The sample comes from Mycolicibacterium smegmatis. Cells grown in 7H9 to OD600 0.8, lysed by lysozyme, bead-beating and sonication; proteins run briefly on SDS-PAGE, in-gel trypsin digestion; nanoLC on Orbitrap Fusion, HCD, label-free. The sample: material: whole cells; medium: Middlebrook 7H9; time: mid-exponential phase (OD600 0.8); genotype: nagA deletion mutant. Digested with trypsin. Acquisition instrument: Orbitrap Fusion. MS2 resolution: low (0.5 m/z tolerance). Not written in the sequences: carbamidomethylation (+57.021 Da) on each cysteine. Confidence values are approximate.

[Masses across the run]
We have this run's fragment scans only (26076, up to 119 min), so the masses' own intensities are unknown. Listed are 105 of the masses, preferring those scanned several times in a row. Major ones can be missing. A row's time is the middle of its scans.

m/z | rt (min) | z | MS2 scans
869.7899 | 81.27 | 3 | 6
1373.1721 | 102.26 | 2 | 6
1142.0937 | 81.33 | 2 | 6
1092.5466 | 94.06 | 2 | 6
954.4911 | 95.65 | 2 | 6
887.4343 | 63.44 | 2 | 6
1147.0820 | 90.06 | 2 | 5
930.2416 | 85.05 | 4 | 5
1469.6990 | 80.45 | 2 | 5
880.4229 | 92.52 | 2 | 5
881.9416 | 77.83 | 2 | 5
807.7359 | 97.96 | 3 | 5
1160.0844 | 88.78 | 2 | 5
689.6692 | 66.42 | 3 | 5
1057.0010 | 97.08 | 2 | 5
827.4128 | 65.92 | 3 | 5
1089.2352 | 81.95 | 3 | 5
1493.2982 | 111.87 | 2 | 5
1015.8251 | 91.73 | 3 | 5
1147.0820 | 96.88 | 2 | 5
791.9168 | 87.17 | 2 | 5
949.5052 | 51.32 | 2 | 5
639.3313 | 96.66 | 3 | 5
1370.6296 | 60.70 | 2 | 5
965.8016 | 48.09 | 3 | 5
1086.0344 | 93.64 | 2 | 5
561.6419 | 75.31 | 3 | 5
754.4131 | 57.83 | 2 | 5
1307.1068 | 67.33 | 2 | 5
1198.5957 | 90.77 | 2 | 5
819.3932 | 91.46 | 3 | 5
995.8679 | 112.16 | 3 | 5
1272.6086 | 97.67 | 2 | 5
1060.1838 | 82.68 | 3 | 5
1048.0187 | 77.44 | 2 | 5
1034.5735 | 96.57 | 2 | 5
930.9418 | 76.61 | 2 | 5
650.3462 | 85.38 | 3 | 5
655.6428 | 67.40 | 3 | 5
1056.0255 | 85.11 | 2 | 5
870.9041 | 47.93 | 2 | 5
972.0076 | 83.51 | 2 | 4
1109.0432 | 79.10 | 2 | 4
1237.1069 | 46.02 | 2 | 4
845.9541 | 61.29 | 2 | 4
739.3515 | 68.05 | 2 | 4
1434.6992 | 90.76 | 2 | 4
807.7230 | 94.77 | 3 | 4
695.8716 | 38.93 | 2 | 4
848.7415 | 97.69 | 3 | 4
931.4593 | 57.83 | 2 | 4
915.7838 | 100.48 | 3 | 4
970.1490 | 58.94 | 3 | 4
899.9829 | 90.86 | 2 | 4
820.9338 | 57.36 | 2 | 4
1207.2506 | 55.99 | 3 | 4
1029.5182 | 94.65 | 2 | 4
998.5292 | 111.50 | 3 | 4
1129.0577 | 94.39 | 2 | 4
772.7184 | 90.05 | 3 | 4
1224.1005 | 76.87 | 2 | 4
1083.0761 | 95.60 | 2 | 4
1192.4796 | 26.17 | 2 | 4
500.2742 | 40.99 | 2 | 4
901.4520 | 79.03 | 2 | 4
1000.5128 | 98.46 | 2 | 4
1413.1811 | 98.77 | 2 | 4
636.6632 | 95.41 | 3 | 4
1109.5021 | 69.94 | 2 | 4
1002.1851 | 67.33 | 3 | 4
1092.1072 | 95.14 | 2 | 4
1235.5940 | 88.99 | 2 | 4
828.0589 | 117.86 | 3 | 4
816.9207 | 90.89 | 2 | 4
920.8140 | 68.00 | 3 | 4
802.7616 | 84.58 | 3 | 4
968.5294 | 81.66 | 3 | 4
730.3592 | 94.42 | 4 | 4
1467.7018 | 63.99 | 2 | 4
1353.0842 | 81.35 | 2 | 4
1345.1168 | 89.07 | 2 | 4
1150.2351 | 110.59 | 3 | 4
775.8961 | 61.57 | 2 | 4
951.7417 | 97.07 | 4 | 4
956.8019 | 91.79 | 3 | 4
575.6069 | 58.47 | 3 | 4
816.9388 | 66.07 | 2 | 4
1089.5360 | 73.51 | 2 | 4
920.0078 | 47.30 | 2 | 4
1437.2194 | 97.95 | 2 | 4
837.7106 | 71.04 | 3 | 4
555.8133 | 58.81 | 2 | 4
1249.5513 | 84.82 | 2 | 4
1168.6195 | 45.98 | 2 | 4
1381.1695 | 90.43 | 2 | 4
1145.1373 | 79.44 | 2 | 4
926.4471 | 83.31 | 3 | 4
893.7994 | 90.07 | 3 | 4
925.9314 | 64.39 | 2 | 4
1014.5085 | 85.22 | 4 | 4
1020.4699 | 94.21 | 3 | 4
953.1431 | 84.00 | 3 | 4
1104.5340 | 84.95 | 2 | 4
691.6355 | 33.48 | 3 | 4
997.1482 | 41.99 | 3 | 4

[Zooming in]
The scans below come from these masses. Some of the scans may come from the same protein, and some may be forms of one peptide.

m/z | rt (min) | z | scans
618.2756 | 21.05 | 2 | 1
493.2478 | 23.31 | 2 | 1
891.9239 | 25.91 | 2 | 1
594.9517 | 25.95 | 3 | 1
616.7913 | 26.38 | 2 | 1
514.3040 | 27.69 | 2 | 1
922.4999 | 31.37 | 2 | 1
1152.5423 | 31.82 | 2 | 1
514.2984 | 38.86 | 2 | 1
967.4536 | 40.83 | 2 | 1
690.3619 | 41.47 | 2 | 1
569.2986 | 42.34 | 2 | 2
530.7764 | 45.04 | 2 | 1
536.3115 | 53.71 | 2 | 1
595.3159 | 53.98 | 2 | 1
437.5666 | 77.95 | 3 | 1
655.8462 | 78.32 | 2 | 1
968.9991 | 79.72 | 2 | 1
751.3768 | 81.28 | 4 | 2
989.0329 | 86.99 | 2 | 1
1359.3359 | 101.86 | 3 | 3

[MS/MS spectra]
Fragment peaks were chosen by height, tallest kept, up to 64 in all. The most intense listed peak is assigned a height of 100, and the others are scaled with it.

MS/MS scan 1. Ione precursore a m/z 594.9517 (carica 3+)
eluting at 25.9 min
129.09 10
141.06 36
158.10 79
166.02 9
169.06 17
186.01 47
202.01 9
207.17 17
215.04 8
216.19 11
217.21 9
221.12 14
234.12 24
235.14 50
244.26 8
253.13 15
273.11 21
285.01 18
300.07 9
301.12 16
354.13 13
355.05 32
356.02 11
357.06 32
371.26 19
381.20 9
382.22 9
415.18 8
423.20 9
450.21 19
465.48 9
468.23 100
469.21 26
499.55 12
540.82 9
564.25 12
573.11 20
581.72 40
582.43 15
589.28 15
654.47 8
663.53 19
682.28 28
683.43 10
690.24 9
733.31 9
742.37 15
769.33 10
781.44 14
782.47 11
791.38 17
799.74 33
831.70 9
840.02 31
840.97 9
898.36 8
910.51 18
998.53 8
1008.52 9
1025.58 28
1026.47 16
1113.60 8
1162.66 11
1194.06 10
Annotation: {"468.23": "y4", "158.10": "a2", "186.01": "b2", "581.72": "y10^2", "799.74": "y14^2", "682.28": "y6", "1025.58": "y9", "469.21": "y4 isotope", "234.12": "y2", "450.21": "y4-H2O", "663.53": "y11^2", "371.26": "y3", "910.51": "y8", "169.06": "b2-NH3", "1026.47": "y9 isotope", "742.37": "y13^2", "589.28": "parent-H2O^3", "781.44": "y7", "354.13": "y3-NH3", "564.25": "y5-NH3", "216.19": "y2-H2O", "1162.66": "y10", "129.09": "y1-H2O", "683.43": "y6 isotope", "300.07": "b3"}
Proposed sequence: NANSAYHDEVTLPHSK
Chance of being right: 0.99

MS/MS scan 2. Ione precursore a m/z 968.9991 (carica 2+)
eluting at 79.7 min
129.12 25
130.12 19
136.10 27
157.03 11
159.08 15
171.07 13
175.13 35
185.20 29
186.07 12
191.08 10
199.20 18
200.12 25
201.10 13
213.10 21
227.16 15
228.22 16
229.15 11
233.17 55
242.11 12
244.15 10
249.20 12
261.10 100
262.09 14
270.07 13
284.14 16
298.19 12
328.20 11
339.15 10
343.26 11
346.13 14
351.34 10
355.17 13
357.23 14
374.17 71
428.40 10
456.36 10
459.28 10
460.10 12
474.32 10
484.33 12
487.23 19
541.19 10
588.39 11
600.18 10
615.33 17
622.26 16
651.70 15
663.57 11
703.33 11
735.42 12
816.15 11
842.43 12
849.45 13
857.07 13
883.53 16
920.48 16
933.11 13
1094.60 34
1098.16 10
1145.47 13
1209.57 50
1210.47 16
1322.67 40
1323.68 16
Annotation: {"261.10": "b2", "374.17": "b3", "233.17": "a2", "1209.57": "y12", "1322.67": "y13", "175.13": "y1", "1094.60": "y11", "136.10": "imm Y", "487.23": "b4", "615.33": "b5", "920.48": "y9", "1323.68": "y13 isotope", "622.26": "y6", "1210.47": "y12 isotope", "346.13": "a3", "262.09": "y2", "849.45": "y8", "735.42": "y7", "157.03": "y1-H2O", "244.15": "y2-H2O", "459.28": "a4"}
Proposed sequence: PYILQLDSSANLSSSVSR
Chance of being right: 0.99

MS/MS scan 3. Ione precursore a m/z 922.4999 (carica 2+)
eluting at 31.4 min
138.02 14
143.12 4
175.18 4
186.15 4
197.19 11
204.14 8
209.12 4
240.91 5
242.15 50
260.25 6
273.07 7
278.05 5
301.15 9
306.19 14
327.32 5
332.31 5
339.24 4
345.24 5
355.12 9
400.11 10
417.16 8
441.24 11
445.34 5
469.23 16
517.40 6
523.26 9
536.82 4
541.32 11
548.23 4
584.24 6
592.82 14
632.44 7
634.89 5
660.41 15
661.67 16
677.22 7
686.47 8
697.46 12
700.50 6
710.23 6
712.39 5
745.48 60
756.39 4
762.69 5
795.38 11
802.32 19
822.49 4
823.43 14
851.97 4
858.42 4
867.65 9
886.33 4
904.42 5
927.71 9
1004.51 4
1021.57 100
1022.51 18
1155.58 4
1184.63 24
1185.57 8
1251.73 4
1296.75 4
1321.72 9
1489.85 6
Annotation: {"1021.57": "y11", "745.48": "y15^2", "242.15": "b3", "1184.63": "y12", "802.32": "y16^2", "1022.51": "y11 isotope", "661.67": "y13^2", "660.41": "b7", "823.43": "b8", "592.82": "y12^2", "795.38": "a8", "355.12": "b4", "523.26": "b6", "1321.72": "y13", "867.65": "y9", "1185.57": "y12 isotope", "632.44": "a7", "1489.85": "y15", "345.24": "y3", "712.39": "y8-H2O", "175.18": "y1", "143.12": "b2", "1004.51": "y11-NH3"}
Proposed sequence: AAVIPAHYPGHGGATVVAR
Chance of being right: 0.99

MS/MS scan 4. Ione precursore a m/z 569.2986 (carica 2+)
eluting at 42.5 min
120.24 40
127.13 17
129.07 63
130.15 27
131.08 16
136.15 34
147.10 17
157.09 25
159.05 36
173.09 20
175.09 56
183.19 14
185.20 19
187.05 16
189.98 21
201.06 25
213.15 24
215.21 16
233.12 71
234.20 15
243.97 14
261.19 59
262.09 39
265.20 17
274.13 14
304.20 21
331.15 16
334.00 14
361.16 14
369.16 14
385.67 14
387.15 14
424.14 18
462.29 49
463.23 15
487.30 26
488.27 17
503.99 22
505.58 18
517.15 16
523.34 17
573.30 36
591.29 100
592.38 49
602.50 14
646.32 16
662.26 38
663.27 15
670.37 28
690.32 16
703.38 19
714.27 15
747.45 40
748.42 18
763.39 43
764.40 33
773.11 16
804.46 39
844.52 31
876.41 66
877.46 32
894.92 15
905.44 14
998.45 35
Annotation: {"175.09": "y1", "120.24": "imm F", "804.46": "y8", "159.05": "a2", "487.30": "y5", "157.09": "y1-H2O", "703.38": "y7", "187.05": "b2", "690.32": "b7-H2O", "274.13": "y2", "602.50": "y6", "334.00": "b3"}
Proposed sequence: VSFTTDGGVVR
Chance of being right: 0.90

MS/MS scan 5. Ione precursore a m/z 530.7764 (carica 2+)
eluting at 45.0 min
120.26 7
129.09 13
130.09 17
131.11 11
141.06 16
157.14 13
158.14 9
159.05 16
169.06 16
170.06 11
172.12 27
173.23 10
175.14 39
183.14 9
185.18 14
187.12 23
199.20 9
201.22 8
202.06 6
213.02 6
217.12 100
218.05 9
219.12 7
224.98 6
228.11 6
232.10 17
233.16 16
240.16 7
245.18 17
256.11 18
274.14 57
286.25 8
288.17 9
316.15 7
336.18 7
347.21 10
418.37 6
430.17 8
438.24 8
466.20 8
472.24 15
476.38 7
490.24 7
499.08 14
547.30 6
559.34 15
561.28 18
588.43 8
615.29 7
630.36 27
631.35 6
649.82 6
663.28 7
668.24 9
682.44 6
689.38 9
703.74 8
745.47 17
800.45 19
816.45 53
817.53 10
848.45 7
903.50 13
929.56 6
Annotation: {"217.12": "a2", "274.14": "y2", "816.45": "y8", "175.14": "y1", "630.36": "y6", "256.11": "y2-H2O", "745.47": "y7", "245.18": "b2", "559.34": "y5", "157.14": "y1-H2O", "817.53": "y8 isotope", "288.17": "a3", "316.15": "b3", "631.35": "y6 isotope", "228.11": "b2-NH3", "929.56": "y9"}
Proposed sequence: MIADAGIDVR
Chance of being right: 0.99

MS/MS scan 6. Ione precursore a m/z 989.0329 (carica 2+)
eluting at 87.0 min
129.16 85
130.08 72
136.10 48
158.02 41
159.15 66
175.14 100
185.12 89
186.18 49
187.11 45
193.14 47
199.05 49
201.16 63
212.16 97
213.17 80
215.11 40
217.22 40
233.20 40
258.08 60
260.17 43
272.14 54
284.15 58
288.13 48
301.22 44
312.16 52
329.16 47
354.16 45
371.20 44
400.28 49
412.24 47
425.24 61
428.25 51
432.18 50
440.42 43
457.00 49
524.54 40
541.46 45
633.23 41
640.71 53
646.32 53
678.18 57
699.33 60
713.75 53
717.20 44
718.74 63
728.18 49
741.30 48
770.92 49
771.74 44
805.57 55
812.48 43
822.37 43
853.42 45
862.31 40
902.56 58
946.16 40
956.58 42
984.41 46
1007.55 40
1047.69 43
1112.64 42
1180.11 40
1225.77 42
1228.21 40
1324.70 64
Annotation: {"175.14": "y1", "129.16": "b2", "1324.70": "y12", "699.33": "y6", "272.14": "y2", "400.28": "y3", "984.41": "y9", "812.48": "y7", "1112.64": "y10", "1225.77": "y11"}
Proposed sequence: AGTPNIVVLQGDLPAMQPR
Chance of being right: 0.99

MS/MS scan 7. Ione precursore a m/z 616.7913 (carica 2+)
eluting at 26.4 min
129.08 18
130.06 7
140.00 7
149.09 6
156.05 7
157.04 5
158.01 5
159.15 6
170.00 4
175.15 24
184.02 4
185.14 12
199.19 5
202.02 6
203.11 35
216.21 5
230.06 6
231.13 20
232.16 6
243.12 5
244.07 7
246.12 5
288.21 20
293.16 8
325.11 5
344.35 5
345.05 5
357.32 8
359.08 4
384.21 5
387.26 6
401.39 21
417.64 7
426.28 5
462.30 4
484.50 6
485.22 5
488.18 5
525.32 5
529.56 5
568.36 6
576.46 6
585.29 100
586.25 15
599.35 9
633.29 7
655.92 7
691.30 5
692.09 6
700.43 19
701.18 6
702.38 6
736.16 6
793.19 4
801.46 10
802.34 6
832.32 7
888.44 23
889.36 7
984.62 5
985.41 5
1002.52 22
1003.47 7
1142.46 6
Annotation: {"585.29": "y5", "203.11": "a2", "175.15": "y1", "888.44": "y8", "1002.52": "y9", "401.39": "y7^2", "288.21": "y2", "231.13": "b2", "700.43": "y6", "586.25": "y5 isotope", "801.46": "y7", "293.16": "y5^2", "889.36": "y8 isotope", "1003.47": "y9 isotope", "802.34": "y7 isotope", "568.36": "y5-NH3", "488.18": "y4", "345.05": "b3"}
Proposed sequence: TENSTDPAELR
Chance of being right: 0.99

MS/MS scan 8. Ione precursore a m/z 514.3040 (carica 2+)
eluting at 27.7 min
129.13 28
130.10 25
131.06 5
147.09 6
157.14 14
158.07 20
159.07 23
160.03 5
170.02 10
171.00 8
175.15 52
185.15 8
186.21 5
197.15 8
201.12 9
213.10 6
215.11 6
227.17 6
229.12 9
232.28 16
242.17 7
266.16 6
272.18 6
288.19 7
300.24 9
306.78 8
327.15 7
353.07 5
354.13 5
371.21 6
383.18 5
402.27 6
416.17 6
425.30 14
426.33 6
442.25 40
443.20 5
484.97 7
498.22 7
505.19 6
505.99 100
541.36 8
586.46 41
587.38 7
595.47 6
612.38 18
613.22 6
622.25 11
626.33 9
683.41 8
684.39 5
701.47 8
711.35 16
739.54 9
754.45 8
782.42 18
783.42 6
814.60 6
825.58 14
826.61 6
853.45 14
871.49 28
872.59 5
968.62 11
Annotation: {"175.15": "y1", "586.46": "y6", "442.25": "b4", "129.13": "a1", "871.49": "y9", "158.07": "y1-NH3", "612.38": "b6", "782.42": "b8", "711.35": "b7", "425.30": "b4-NH3", "853.45": "b9", "157.14": "y1-H2O", "229.12": "y2-NH3", "300.24": "y3-NH3", "754.45": "a8", "306.78": "b6^2", "197.15": "b2-NH3", "541.36": "b5", "701.47": "y7", "587.38": "y6 isotope", "327.15": "b3", "613.22": "b6 isotope", "814.60": "y8", "416.17": "y4", "783.42": "b8 isotope", "443.20": "b4 isotope", "872.59": "y9 isotope"}
Proposed sequence: RGIDVAVAAR
Chance of being right: 0.99

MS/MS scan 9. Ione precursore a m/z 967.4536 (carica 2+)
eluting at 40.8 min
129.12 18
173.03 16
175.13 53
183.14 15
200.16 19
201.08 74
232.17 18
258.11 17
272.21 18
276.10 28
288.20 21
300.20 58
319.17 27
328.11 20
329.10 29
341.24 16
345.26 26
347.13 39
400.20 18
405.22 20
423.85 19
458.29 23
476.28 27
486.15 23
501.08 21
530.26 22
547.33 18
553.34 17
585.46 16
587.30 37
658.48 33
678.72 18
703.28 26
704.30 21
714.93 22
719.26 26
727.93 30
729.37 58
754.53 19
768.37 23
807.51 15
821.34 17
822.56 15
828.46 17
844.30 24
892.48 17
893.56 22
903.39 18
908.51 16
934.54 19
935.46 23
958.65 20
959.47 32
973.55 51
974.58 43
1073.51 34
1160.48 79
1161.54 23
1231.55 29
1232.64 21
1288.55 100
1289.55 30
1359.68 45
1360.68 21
Annotation: {"1288.55": "y14", "1160.48": "y12", "201.08": "b2", "729.37": "y8", "300.20": "b3", "175.13": "y1", "1359.68": "y15", "587.30": "y6", "1073.51": "y11", "658.48": "y7", "959.47": "y10", "1289.55": "y14 isotope", "1231.55": "y13", "476.28": "a5", "345.26": "y3", "703.28": "b8", "844.30": "y9", "486.15": "b5-H2O", "1161.54": "y12 isotope", "530.26": "y5", "1360.68": "y15 isotope", "1232.64": "y13 isotope", "958.65": "parent-H2O^2", "328.11": "y3-NH3", "547.33": "a6", "272.21": "a3", "173.03": "a2", "183.14": "b2-H2O"}
Proposed sequence: AEVFGAAGASNDDAAGGQAVR
Chance of being right: 0.99

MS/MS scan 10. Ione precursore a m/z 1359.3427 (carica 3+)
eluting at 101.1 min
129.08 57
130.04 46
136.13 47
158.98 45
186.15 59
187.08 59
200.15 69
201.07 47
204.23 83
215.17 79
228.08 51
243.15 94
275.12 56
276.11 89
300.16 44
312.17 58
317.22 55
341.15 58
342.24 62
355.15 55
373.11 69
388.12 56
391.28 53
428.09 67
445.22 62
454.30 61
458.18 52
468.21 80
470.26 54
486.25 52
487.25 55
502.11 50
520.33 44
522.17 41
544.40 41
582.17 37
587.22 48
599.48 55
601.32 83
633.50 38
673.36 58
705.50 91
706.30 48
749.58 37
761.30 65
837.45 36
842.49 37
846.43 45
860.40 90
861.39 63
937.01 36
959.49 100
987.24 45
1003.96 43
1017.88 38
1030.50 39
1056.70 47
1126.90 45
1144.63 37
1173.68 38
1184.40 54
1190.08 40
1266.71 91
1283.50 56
Annotation: {"959.49": "y9 or b9", "243.15": "b2", "1266.71": "y24^2", "860.40": "b8", "204.23": "y2", "468.21": "b5-H2O", "215.17": "a2", "761.30": "b7", "861.39": "b8 isotope", "445.22": "y4", "186.15": "y2-H2O", "673.36": "y6", "129.08": "y1-H2O", "317.22": "y3", "486.25": "b5", "136.13": "imm Y", "1056.70": "y20^2", "300.16": "b3", "544.40": "y5", "1030.50": "y10"}
Proposed sequence: LEGGEFQVVDVGSLNGTYVN[Deamidated]REPVDSAVLANGDEVQIGK
Chance of being right: 0.30
Runners-up: LEGGEFQVVDVGSLN[Deamidated]GTYVNREPVDSAVLANGDEVQIGK (confidence 0.25); LEGGEFQVVDVGSLNGTYVNREPVDSAVLAN[Deamidated]GDEVQIGK (confidence 0.20)
The peaks do not settle the modification site.

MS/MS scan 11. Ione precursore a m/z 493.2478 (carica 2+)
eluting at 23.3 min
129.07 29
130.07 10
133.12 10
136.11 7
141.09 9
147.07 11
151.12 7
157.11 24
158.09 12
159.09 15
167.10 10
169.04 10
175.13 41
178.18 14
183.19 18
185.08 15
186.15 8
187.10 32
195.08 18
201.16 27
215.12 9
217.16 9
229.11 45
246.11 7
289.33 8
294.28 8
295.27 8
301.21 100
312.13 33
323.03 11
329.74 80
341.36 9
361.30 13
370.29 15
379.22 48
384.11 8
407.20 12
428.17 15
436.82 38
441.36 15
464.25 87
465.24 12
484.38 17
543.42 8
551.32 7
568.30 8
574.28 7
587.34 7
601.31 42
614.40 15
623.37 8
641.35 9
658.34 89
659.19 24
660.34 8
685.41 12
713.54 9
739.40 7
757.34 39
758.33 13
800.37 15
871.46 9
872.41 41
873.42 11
Annotation: {"301.21": "y5^2", "658.34": "y6", "464.25": "y4", "329.74": "y6^2", "379.22": "y7^2", "229.11": "b2", "601.31": "y5", "872.41": "y8", "175.13": "y1", "757.34": "y7", "436.82": "y8^2", "201.16": "a2", "659.19": "y6 isotope", "157.11": "y1-H2O", "484.38": "parent-H2O^2", "758.33": "y7 isotope", "465.24": "y4 isotope", "407.20": "y3", "873.42": "y8 isotope", "739.40": "y7-H2O", "551.32": "a6"}
Proposed sequence: LDVGHGTMR
Chance of being right: 0.99

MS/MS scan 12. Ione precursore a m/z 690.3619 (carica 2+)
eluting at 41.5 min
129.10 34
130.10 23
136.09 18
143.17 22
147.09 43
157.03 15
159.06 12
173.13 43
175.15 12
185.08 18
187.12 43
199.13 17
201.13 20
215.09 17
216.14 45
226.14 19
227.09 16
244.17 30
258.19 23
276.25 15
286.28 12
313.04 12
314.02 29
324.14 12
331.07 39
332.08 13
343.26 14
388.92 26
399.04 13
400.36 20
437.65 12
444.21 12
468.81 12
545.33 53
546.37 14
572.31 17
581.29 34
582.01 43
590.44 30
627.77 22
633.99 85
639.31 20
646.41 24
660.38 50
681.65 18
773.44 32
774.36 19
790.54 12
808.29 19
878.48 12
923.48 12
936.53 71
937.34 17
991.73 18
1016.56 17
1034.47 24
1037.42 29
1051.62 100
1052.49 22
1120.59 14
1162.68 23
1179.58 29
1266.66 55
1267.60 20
Annotation: {"1051.62": "y8", "633.99": "y10^2", "936.53": "y7", "1266.66": "y10", "545.33": "y4", "660.38": "y5", "147.09": "y1", "173.13": "a2", "331.07": "y5^2", "129.10": "y1-H2O", "773.44": "y6", "590.44": "y9^2", "1179.58": "y9", "1034.47": "y8-NH3", "258.19": "y2-H2O", "1052.49": "y8 isotope", "201.13": "b2", "1267.60": "y10 isotope", "774.36": "y6 isotope", "136.09": "imm Y", "937.34": "y7 isotope", "276.25": "y2", "546.37": "y4 isotope", "468.81": "y7^2", "444.21": "b4"}
Proposed sequence: ISQDYIDRLEK
Chance of being right: 0.99

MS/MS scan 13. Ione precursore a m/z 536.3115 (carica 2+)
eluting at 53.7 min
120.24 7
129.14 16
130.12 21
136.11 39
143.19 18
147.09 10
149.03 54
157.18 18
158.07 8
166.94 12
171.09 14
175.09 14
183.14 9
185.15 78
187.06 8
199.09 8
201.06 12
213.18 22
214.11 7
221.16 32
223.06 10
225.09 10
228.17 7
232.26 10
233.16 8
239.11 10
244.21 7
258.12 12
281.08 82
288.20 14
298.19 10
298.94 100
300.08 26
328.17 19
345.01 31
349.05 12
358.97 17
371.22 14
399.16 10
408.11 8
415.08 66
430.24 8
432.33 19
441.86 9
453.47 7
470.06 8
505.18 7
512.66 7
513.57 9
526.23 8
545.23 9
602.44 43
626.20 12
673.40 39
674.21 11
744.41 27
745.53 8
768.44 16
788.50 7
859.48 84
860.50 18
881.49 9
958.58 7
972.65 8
Annotation: {"859.48": "y9", "185.15": "a2", "602.44": "y6", "673.40": "y7", "744.41": "y8", "213.18": "b2", "328.17": "b3", "432.33": "y4", "157.18": "y1-H2O", "860.50": "y9 isotope", "288.20": "y2", "175.09": "y1", "371.22": "a4", "674.21": "y7 isotope", "399.16": "b4", "545.23": "y5", "745.53": "y8 isotope", "972.65": "y10", "430.24": "y9^2"}
Proposed sequence: VLDAAGISGLR
Chance of being right: 0.99

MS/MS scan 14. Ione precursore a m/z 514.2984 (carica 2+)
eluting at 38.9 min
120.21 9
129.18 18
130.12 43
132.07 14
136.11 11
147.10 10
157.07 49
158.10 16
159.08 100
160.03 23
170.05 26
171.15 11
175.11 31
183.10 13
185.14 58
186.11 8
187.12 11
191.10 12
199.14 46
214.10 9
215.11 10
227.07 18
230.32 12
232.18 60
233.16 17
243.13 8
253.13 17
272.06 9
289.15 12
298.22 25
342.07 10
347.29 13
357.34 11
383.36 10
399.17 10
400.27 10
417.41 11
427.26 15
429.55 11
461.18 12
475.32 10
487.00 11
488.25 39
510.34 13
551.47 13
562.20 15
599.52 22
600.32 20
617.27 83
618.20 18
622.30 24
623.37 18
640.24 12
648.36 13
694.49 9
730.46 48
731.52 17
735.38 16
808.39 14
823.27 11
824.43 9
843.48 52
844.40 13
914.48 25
Annotation: {"617.27": "y6", "232.18": "y2", "185.14": "b2", "843.48": "y8", "157.07": "a2 or y1-H2O", "730.46": "y7", "488.25": "y5", "175.11": "y1", "298.22": "b3", "914.48": "y9", "618.20": "y6 isotope", "731.52": "y7 isotope", "844.40": "y8 isotope", "289.15": "y3", "215.11": "y2-NH3", "399.17": "y4-H2O", "383.36": "a4", "214.10": "y2-H2O"}
Proposed sequence: IALIEAQGGR
Chance of being right: 0.99

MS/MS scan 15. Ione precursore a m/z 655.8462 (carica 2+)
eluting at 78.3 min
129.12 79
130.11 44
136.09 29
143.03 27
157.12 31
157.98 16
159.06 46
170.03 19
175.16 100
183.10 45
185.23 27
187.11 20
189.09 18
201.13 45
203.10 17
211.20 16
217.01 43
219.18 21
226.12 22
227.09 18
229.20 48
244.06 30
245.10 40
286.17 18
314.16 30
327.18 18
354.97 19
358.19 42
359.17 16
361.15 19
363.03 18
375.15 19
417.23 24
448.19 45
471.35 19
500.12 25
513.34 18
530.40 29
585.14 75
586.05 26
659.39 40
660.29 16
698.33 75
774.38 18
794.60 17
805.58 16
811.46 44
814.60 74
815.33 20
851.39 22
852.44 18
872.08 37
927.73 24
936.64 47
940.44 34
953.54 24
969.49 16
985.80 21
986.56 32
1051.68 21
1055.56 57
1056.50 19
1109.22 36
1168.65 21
Annotation: {"175.16": "y1", "698.33": "y5", "585.14": "y4 or y9^2", "1055.56": "y8", "159.06": "imm W", "448.19": "y3", "811.46": "y6", "940.44": "y7", "157.12": "y1-H2O", "143.03": "b2", "500.12": "b5", "1168.65": "y9", "361.15": "y2", "1056.50": "y8 isotope"}
Proposed sequence: AALDEILHSWR
Chance of being right: 0.99

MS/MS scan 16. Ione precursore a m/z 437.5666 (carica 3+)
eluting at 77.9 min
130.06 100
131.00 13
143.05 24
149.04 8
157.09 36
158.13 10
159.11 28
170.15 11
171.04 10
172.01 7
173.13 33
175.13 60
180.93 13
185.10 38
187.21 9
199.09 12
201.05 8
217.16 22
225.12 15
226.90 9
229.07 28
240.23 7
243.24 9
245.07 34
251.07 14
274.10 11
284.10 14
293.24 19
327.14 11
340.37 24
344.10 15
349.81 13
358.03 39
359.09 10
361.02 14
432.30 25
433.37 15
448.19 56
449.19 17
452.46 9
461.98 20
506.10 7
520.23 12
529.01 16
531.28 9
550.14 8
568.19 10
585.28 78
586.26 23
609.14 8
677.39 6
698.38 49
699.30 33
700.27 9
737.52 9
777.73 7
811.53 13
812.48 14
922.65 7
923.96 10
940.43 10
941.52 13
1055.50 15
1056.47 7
Same neutral mass as scan 15, in a different charge state and at about the same time. Recurring here: that scan's b2, y1, y3, y5, y6, y7 and y8.
Annotation: {"585.28": "y4", "175.13": "y1", "448.19": "y3", "698.38": "y5", "157.09": "y1-H2O", "159.11": "imm W", "432.30": "b8^2", "143.05": "b2", "586.26": "y4 isotope", "293.24": "y4^2", "449.19": "y3 isotope", "1055.50": "y8", "251.07": "b5^2", "811.53": "y6", "349.81": "y5^2", "940.43": "y7", "1056.47": "y8 isotope"}
Proposed sequence: AALDEILHSWR
Chance of being right: 0.99

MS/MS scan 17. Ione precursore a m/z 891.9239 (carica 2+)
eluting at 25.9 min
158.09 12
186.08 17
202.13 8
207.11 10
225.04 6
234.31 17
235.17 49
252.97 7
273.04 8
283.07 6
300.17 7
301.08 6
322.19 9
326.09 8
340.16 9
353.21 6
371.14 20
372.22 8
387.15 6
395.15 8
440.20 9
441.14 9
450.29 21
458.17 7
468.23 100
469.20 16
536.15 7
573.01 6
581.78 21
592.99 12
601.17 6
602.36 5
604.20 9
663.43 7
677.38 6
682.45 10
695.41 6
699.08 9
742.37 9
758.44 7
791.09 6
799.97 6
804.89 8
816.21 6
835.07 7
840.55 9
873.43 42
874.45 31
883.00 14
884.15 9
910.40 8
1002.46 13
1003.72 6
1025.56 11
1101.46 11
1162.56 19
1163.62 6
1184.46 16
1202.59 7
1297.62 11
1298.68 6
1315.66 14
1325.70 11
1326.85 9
The same neutral mass as scan 1, in a different charge state and at about the same time. Recurring here: that scan's y3, y4, y6, y8, y9, y10, y11^2 and y13^2.
Annotation: {"468.23": "y4", "873.43": "b8", "450.29": "y4-H2O", "371.14": "y3", "1162.56": "y10", "186.08": "b2", "234.31": "y2", "1184.46": "b11-H2O", "469.20": "y4 isotope", "1315.66": "b12", "883.00": "parent-H2O^2", "1002.46": "b9", "158.09": "a2", "1325.70": "y11", "1101.46": "b10", "1297.62": "b12-H2O", "1025.56": "y9", "682.45": "y6", "742.37": "y13^2", "440.20": "b5-H2O", "699.08": "y12^2", "604.20": "b6-NH3", "1326.85": "y11 isotope", "910.40": "y8", "300.17": "b3", "1202.59": "b11", "663.43": "y11^2", "835.07": "y15^2", "458.17": "b5", "758.44": "b7", "283.07": "b3-NH3", "353.21": "y3-H2O", "573.01": "y10-H2O^2", "1163.62": "y10 isotope", "387.15": "b4"}
Proposed sequence: NANSAYHDEVTLPHSK
Chance of being right: 0.99

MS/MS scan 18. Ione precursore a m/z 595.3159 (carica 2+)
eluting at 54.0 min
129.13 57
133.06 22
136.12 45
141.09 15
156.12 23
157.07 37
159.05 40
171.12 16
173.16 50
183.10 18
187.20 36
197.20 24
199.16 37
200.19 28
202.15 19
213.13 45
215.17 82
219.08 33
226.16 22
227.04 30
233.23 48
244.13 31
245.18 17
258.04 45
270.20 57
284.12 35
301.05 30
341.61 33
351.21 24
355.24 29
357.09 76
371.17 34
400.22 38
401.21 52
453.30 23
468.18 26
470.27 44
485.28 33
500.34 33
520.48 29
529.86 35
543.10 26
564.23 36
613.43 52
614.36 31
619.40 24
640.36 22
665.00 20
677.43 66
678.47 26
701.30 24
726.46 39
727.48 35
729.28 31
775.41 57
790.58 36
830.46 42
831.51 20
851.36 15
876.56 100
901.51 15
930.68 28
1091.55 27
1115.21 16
Annotation: {"677.43": "y5", "270.20": "y2-H2O", "129.13": "a2", "400.22": "b4", "157.07": "b2", "564.23": "y4", "790.58": "y6", "244.13": "a3", "678.47": "y5 isotope", "901.51": "y7-NH3"}
Proposed sequence: VGDQIIEM[Oxidation]IR
Chance of being right: 0.90

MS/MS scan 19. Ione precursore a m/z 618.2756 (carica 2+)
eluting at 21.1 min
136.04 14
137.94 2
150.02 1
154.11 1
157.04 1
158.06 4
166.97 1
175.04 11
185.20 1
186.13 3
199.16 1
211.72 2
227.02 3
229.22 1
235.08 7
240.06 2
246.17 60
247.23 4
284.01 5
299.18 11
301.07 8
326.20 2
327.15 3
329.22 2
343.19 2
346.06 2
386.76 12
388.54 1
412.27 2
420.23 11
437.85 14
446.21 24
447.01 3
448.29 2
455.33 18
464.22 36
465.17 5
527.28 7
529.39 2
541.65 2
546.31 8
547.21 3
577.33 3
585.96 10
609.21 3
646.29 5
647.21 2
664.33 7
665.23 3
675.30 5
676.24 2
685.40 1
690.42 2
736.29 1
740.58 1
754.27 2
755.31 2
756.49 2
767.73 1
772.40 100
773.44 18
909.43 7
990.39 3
Annotation: {"772.40": "y7", "246.17": "y2", "464.22": "b3", "446.21": "b3-H2O", "773.44": "y7 isotope", "455.33": "y8^2", "386.76": "y7^2", "175.04": "y1", "299.18": "a2", "546.31": "y5", "909.43": "y8", "675.30": "y6", "465.17": "b3 isotope", "158.06": "y1-NH3", "990.39": "b8", "547.21": "y5 isotope", "609.21": "parent-H2O^2", "327.15": "b2", "755.31": "y7-NH3", "676.24": "y6 isotope"}
Proposed sequence: YYHPENADAR
Chance of being right: 0.99

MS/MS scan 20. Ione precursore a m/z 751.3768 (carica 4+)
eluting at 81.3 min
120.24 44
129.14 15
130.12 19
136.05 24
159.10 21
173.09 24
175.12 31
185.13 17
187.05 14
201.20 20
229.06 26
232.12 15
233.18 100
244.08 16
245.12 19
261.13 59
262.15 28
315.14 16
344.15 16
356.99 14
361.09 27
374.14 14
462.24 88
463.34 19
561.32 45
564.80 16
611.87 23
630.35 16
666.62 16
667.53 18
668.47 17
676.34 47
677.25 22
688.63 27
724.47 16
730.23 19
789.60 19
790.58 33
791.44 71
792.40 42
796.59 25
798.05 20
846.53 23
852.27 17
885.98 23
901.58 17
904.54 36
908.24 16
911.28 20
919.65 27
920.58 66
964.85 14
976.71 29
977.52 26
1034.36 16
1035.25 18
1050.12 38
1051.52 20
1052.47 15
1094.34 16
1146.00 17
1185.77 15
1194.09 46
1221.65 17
Annotation: {"233.18": "a2", "462.24": "y4", "791.44": "y7", "261.13": "b2", "676.34": "y6", "561.32": "y5", "120.24": "imm F", "792.40": "y7 isotope", "1050.12": "b19^2", "904.54": "y8", "175.12": "y1", "976.71": "b18^2", "262.15": "y2", "361.09": "y3", "677.25": "y6 isotope", "1051.52": "y9", "245.12": "y2-NH3 or b4^2", "463.34": "y4 isotope", "730.23": "y20^3", "667.53": "y18^3", "1221.65": "b22^2", "344.15": "y3-NH3", "1052.47": "y9 isotope", "374.14": "b3", "964.85": "y17^2"}
Proposed sequence: FLLDQPTTSAGRHPDSDIFLDDVTVSR
Chance of being right: 0.99

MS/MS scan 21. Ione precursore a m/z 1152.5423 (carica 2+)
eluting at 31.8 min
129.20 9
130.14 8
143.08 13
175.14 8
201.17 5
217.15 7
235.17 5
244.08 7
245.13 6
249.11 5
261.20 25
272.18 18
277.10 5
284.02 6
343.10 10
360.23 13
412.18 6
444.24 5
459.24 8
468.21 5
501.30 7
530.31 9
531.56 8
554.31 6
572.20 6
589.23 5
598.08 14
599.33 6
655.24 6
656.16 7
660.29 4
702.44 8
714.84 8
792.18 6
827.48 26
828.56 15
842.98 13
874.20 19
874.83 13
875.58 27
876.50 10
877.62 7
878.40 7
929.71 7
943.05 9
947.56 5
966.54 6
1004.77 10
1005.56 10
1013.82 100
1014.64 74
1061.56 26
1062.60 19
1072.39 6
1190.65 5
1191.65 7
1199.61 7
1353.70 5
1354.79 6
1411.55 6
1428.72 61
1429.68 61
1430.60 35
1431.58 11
Annotation: {"1429.68": "y13", "1430.60": "y13 isotope", "875.58": "b8", "1061.56": "b10", "261.20": "a2", "1062.60": "b10 isotope", "272.18": "b2-NH3", "360.23": "b3", "876.50": "b8 isotope", "175.14": "y1", "554.31": "b5-H2O", "655.24": "b6-H2O", "572.20": "b5"}
Proposed sequence: [Acetyl]-MDADPTSDDAASDGEKRLVIR
Chance of being right: 0.90

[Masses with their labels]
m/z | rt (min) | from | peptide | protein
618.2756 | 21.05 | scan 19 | YYHPENADAR | Beta-lactamase-like protein (I7GB43)
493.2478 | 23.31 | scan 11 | LDVGHGTMR | Lyase (A0QNY9)
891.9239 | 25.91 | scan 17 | NANSAYHDEVTLPHSK | rpsH
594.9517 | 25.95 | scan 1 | NANSAYHDEVTLPHSK | rpsH
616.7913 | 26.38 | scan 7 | TENSTDPAELR | suhB
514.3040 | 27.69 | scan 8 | RGIDVAVAAR | Clavaldehyde dehydrogenase (A0R1G3)
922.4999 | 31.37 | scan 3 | AAVIPAHYPGHGGATVVAR | Beta-lactamase-like protein (I7GB43)
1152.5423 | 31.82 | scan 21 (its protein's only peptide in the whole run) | [Acetyl]-MDADPTSDDAASDGEKRLVIR | Peptidyl-tRNA hydrolase (I7FZI2) (rests on one peptide)
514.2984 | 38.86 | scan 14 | IALIEAQGGR | cds1
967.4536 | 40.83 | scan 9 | AEVFGAAGASNDDAAGGQAVR | suhB
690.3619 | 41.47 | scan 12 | ISQDYIDRLEK | Corrinoid adenosyltransferase (I7GD68)
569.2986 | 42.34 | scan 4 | VSFTTDGGVVR | Oligopeptide/dipeptide ABC transporter, ATPase subunit (I7F683)
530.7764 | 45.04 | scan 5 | MIADAGIDVR | arsenate reductase (glutathione/glutaredoxin) (I7GE44)
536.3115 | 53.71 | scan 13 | VLDAAGISGLR | dITP/XTP pyrophosphatase (I7GD46)
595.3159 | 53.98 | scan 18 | VGDQIIEM[Oxidation]IR | Oligopeptide/dipeptide ABC transporter, ATPase subunit (I7F683)
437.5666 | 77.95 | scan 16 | AALDEILHSWR | Clavaldehyde dehydrogenase (A0R1G3)
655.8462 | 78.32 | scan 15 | AALDEILHSWR | Clavaldehyde dehydrogenase (A0R1G3)
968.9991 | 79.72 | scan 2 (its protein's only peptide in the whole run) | PYILQLDSSANLSSSVSR | azoR (rests on one peptide)
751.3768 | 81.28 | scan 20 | FLLDQPTTSAGRHPDSDIFLDDVTVSR | garA
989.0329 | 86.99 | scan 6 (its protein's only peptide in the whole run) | AGTPNIVVLQGDLPAMQPR | fbiD (rests on one peptide)
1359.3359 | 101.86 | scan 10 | LEGGEFQVVDVGSLNGTYVN[Deamidated]REPVDSAVLANGDEVQIGK (only a guess) | garA, if the peptide is right

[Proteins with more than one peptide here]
- Scans 3 and 19: 2 peptides of Beta-lactamase-like protein (MSMEI_3296, I7GB43). These scans cover residues 149-158 and 271-289 of its 304 residues.
- Scans 4 and 18: 2 peptides of Oligopeptide/dipeptide ABC transporter, ATPase subunit (MSMEI_0624, I7F683). These scans cover residues 12-22 and 109-118 of its 328 residues.
- Scans 7 and 9: 2 peptides of inositol-phosphate phosphatase (suhB, I7FCA6). These scans cover residues 2-12 and 31-51 of its 283 residues.
- Scans 8, 15 and 16: 2 peptides of Clavaldehyde dehydrogenase (MSMEG_4742, A0R1G3). These scans cover residues 33-42 and 157-167 of its 258 residues.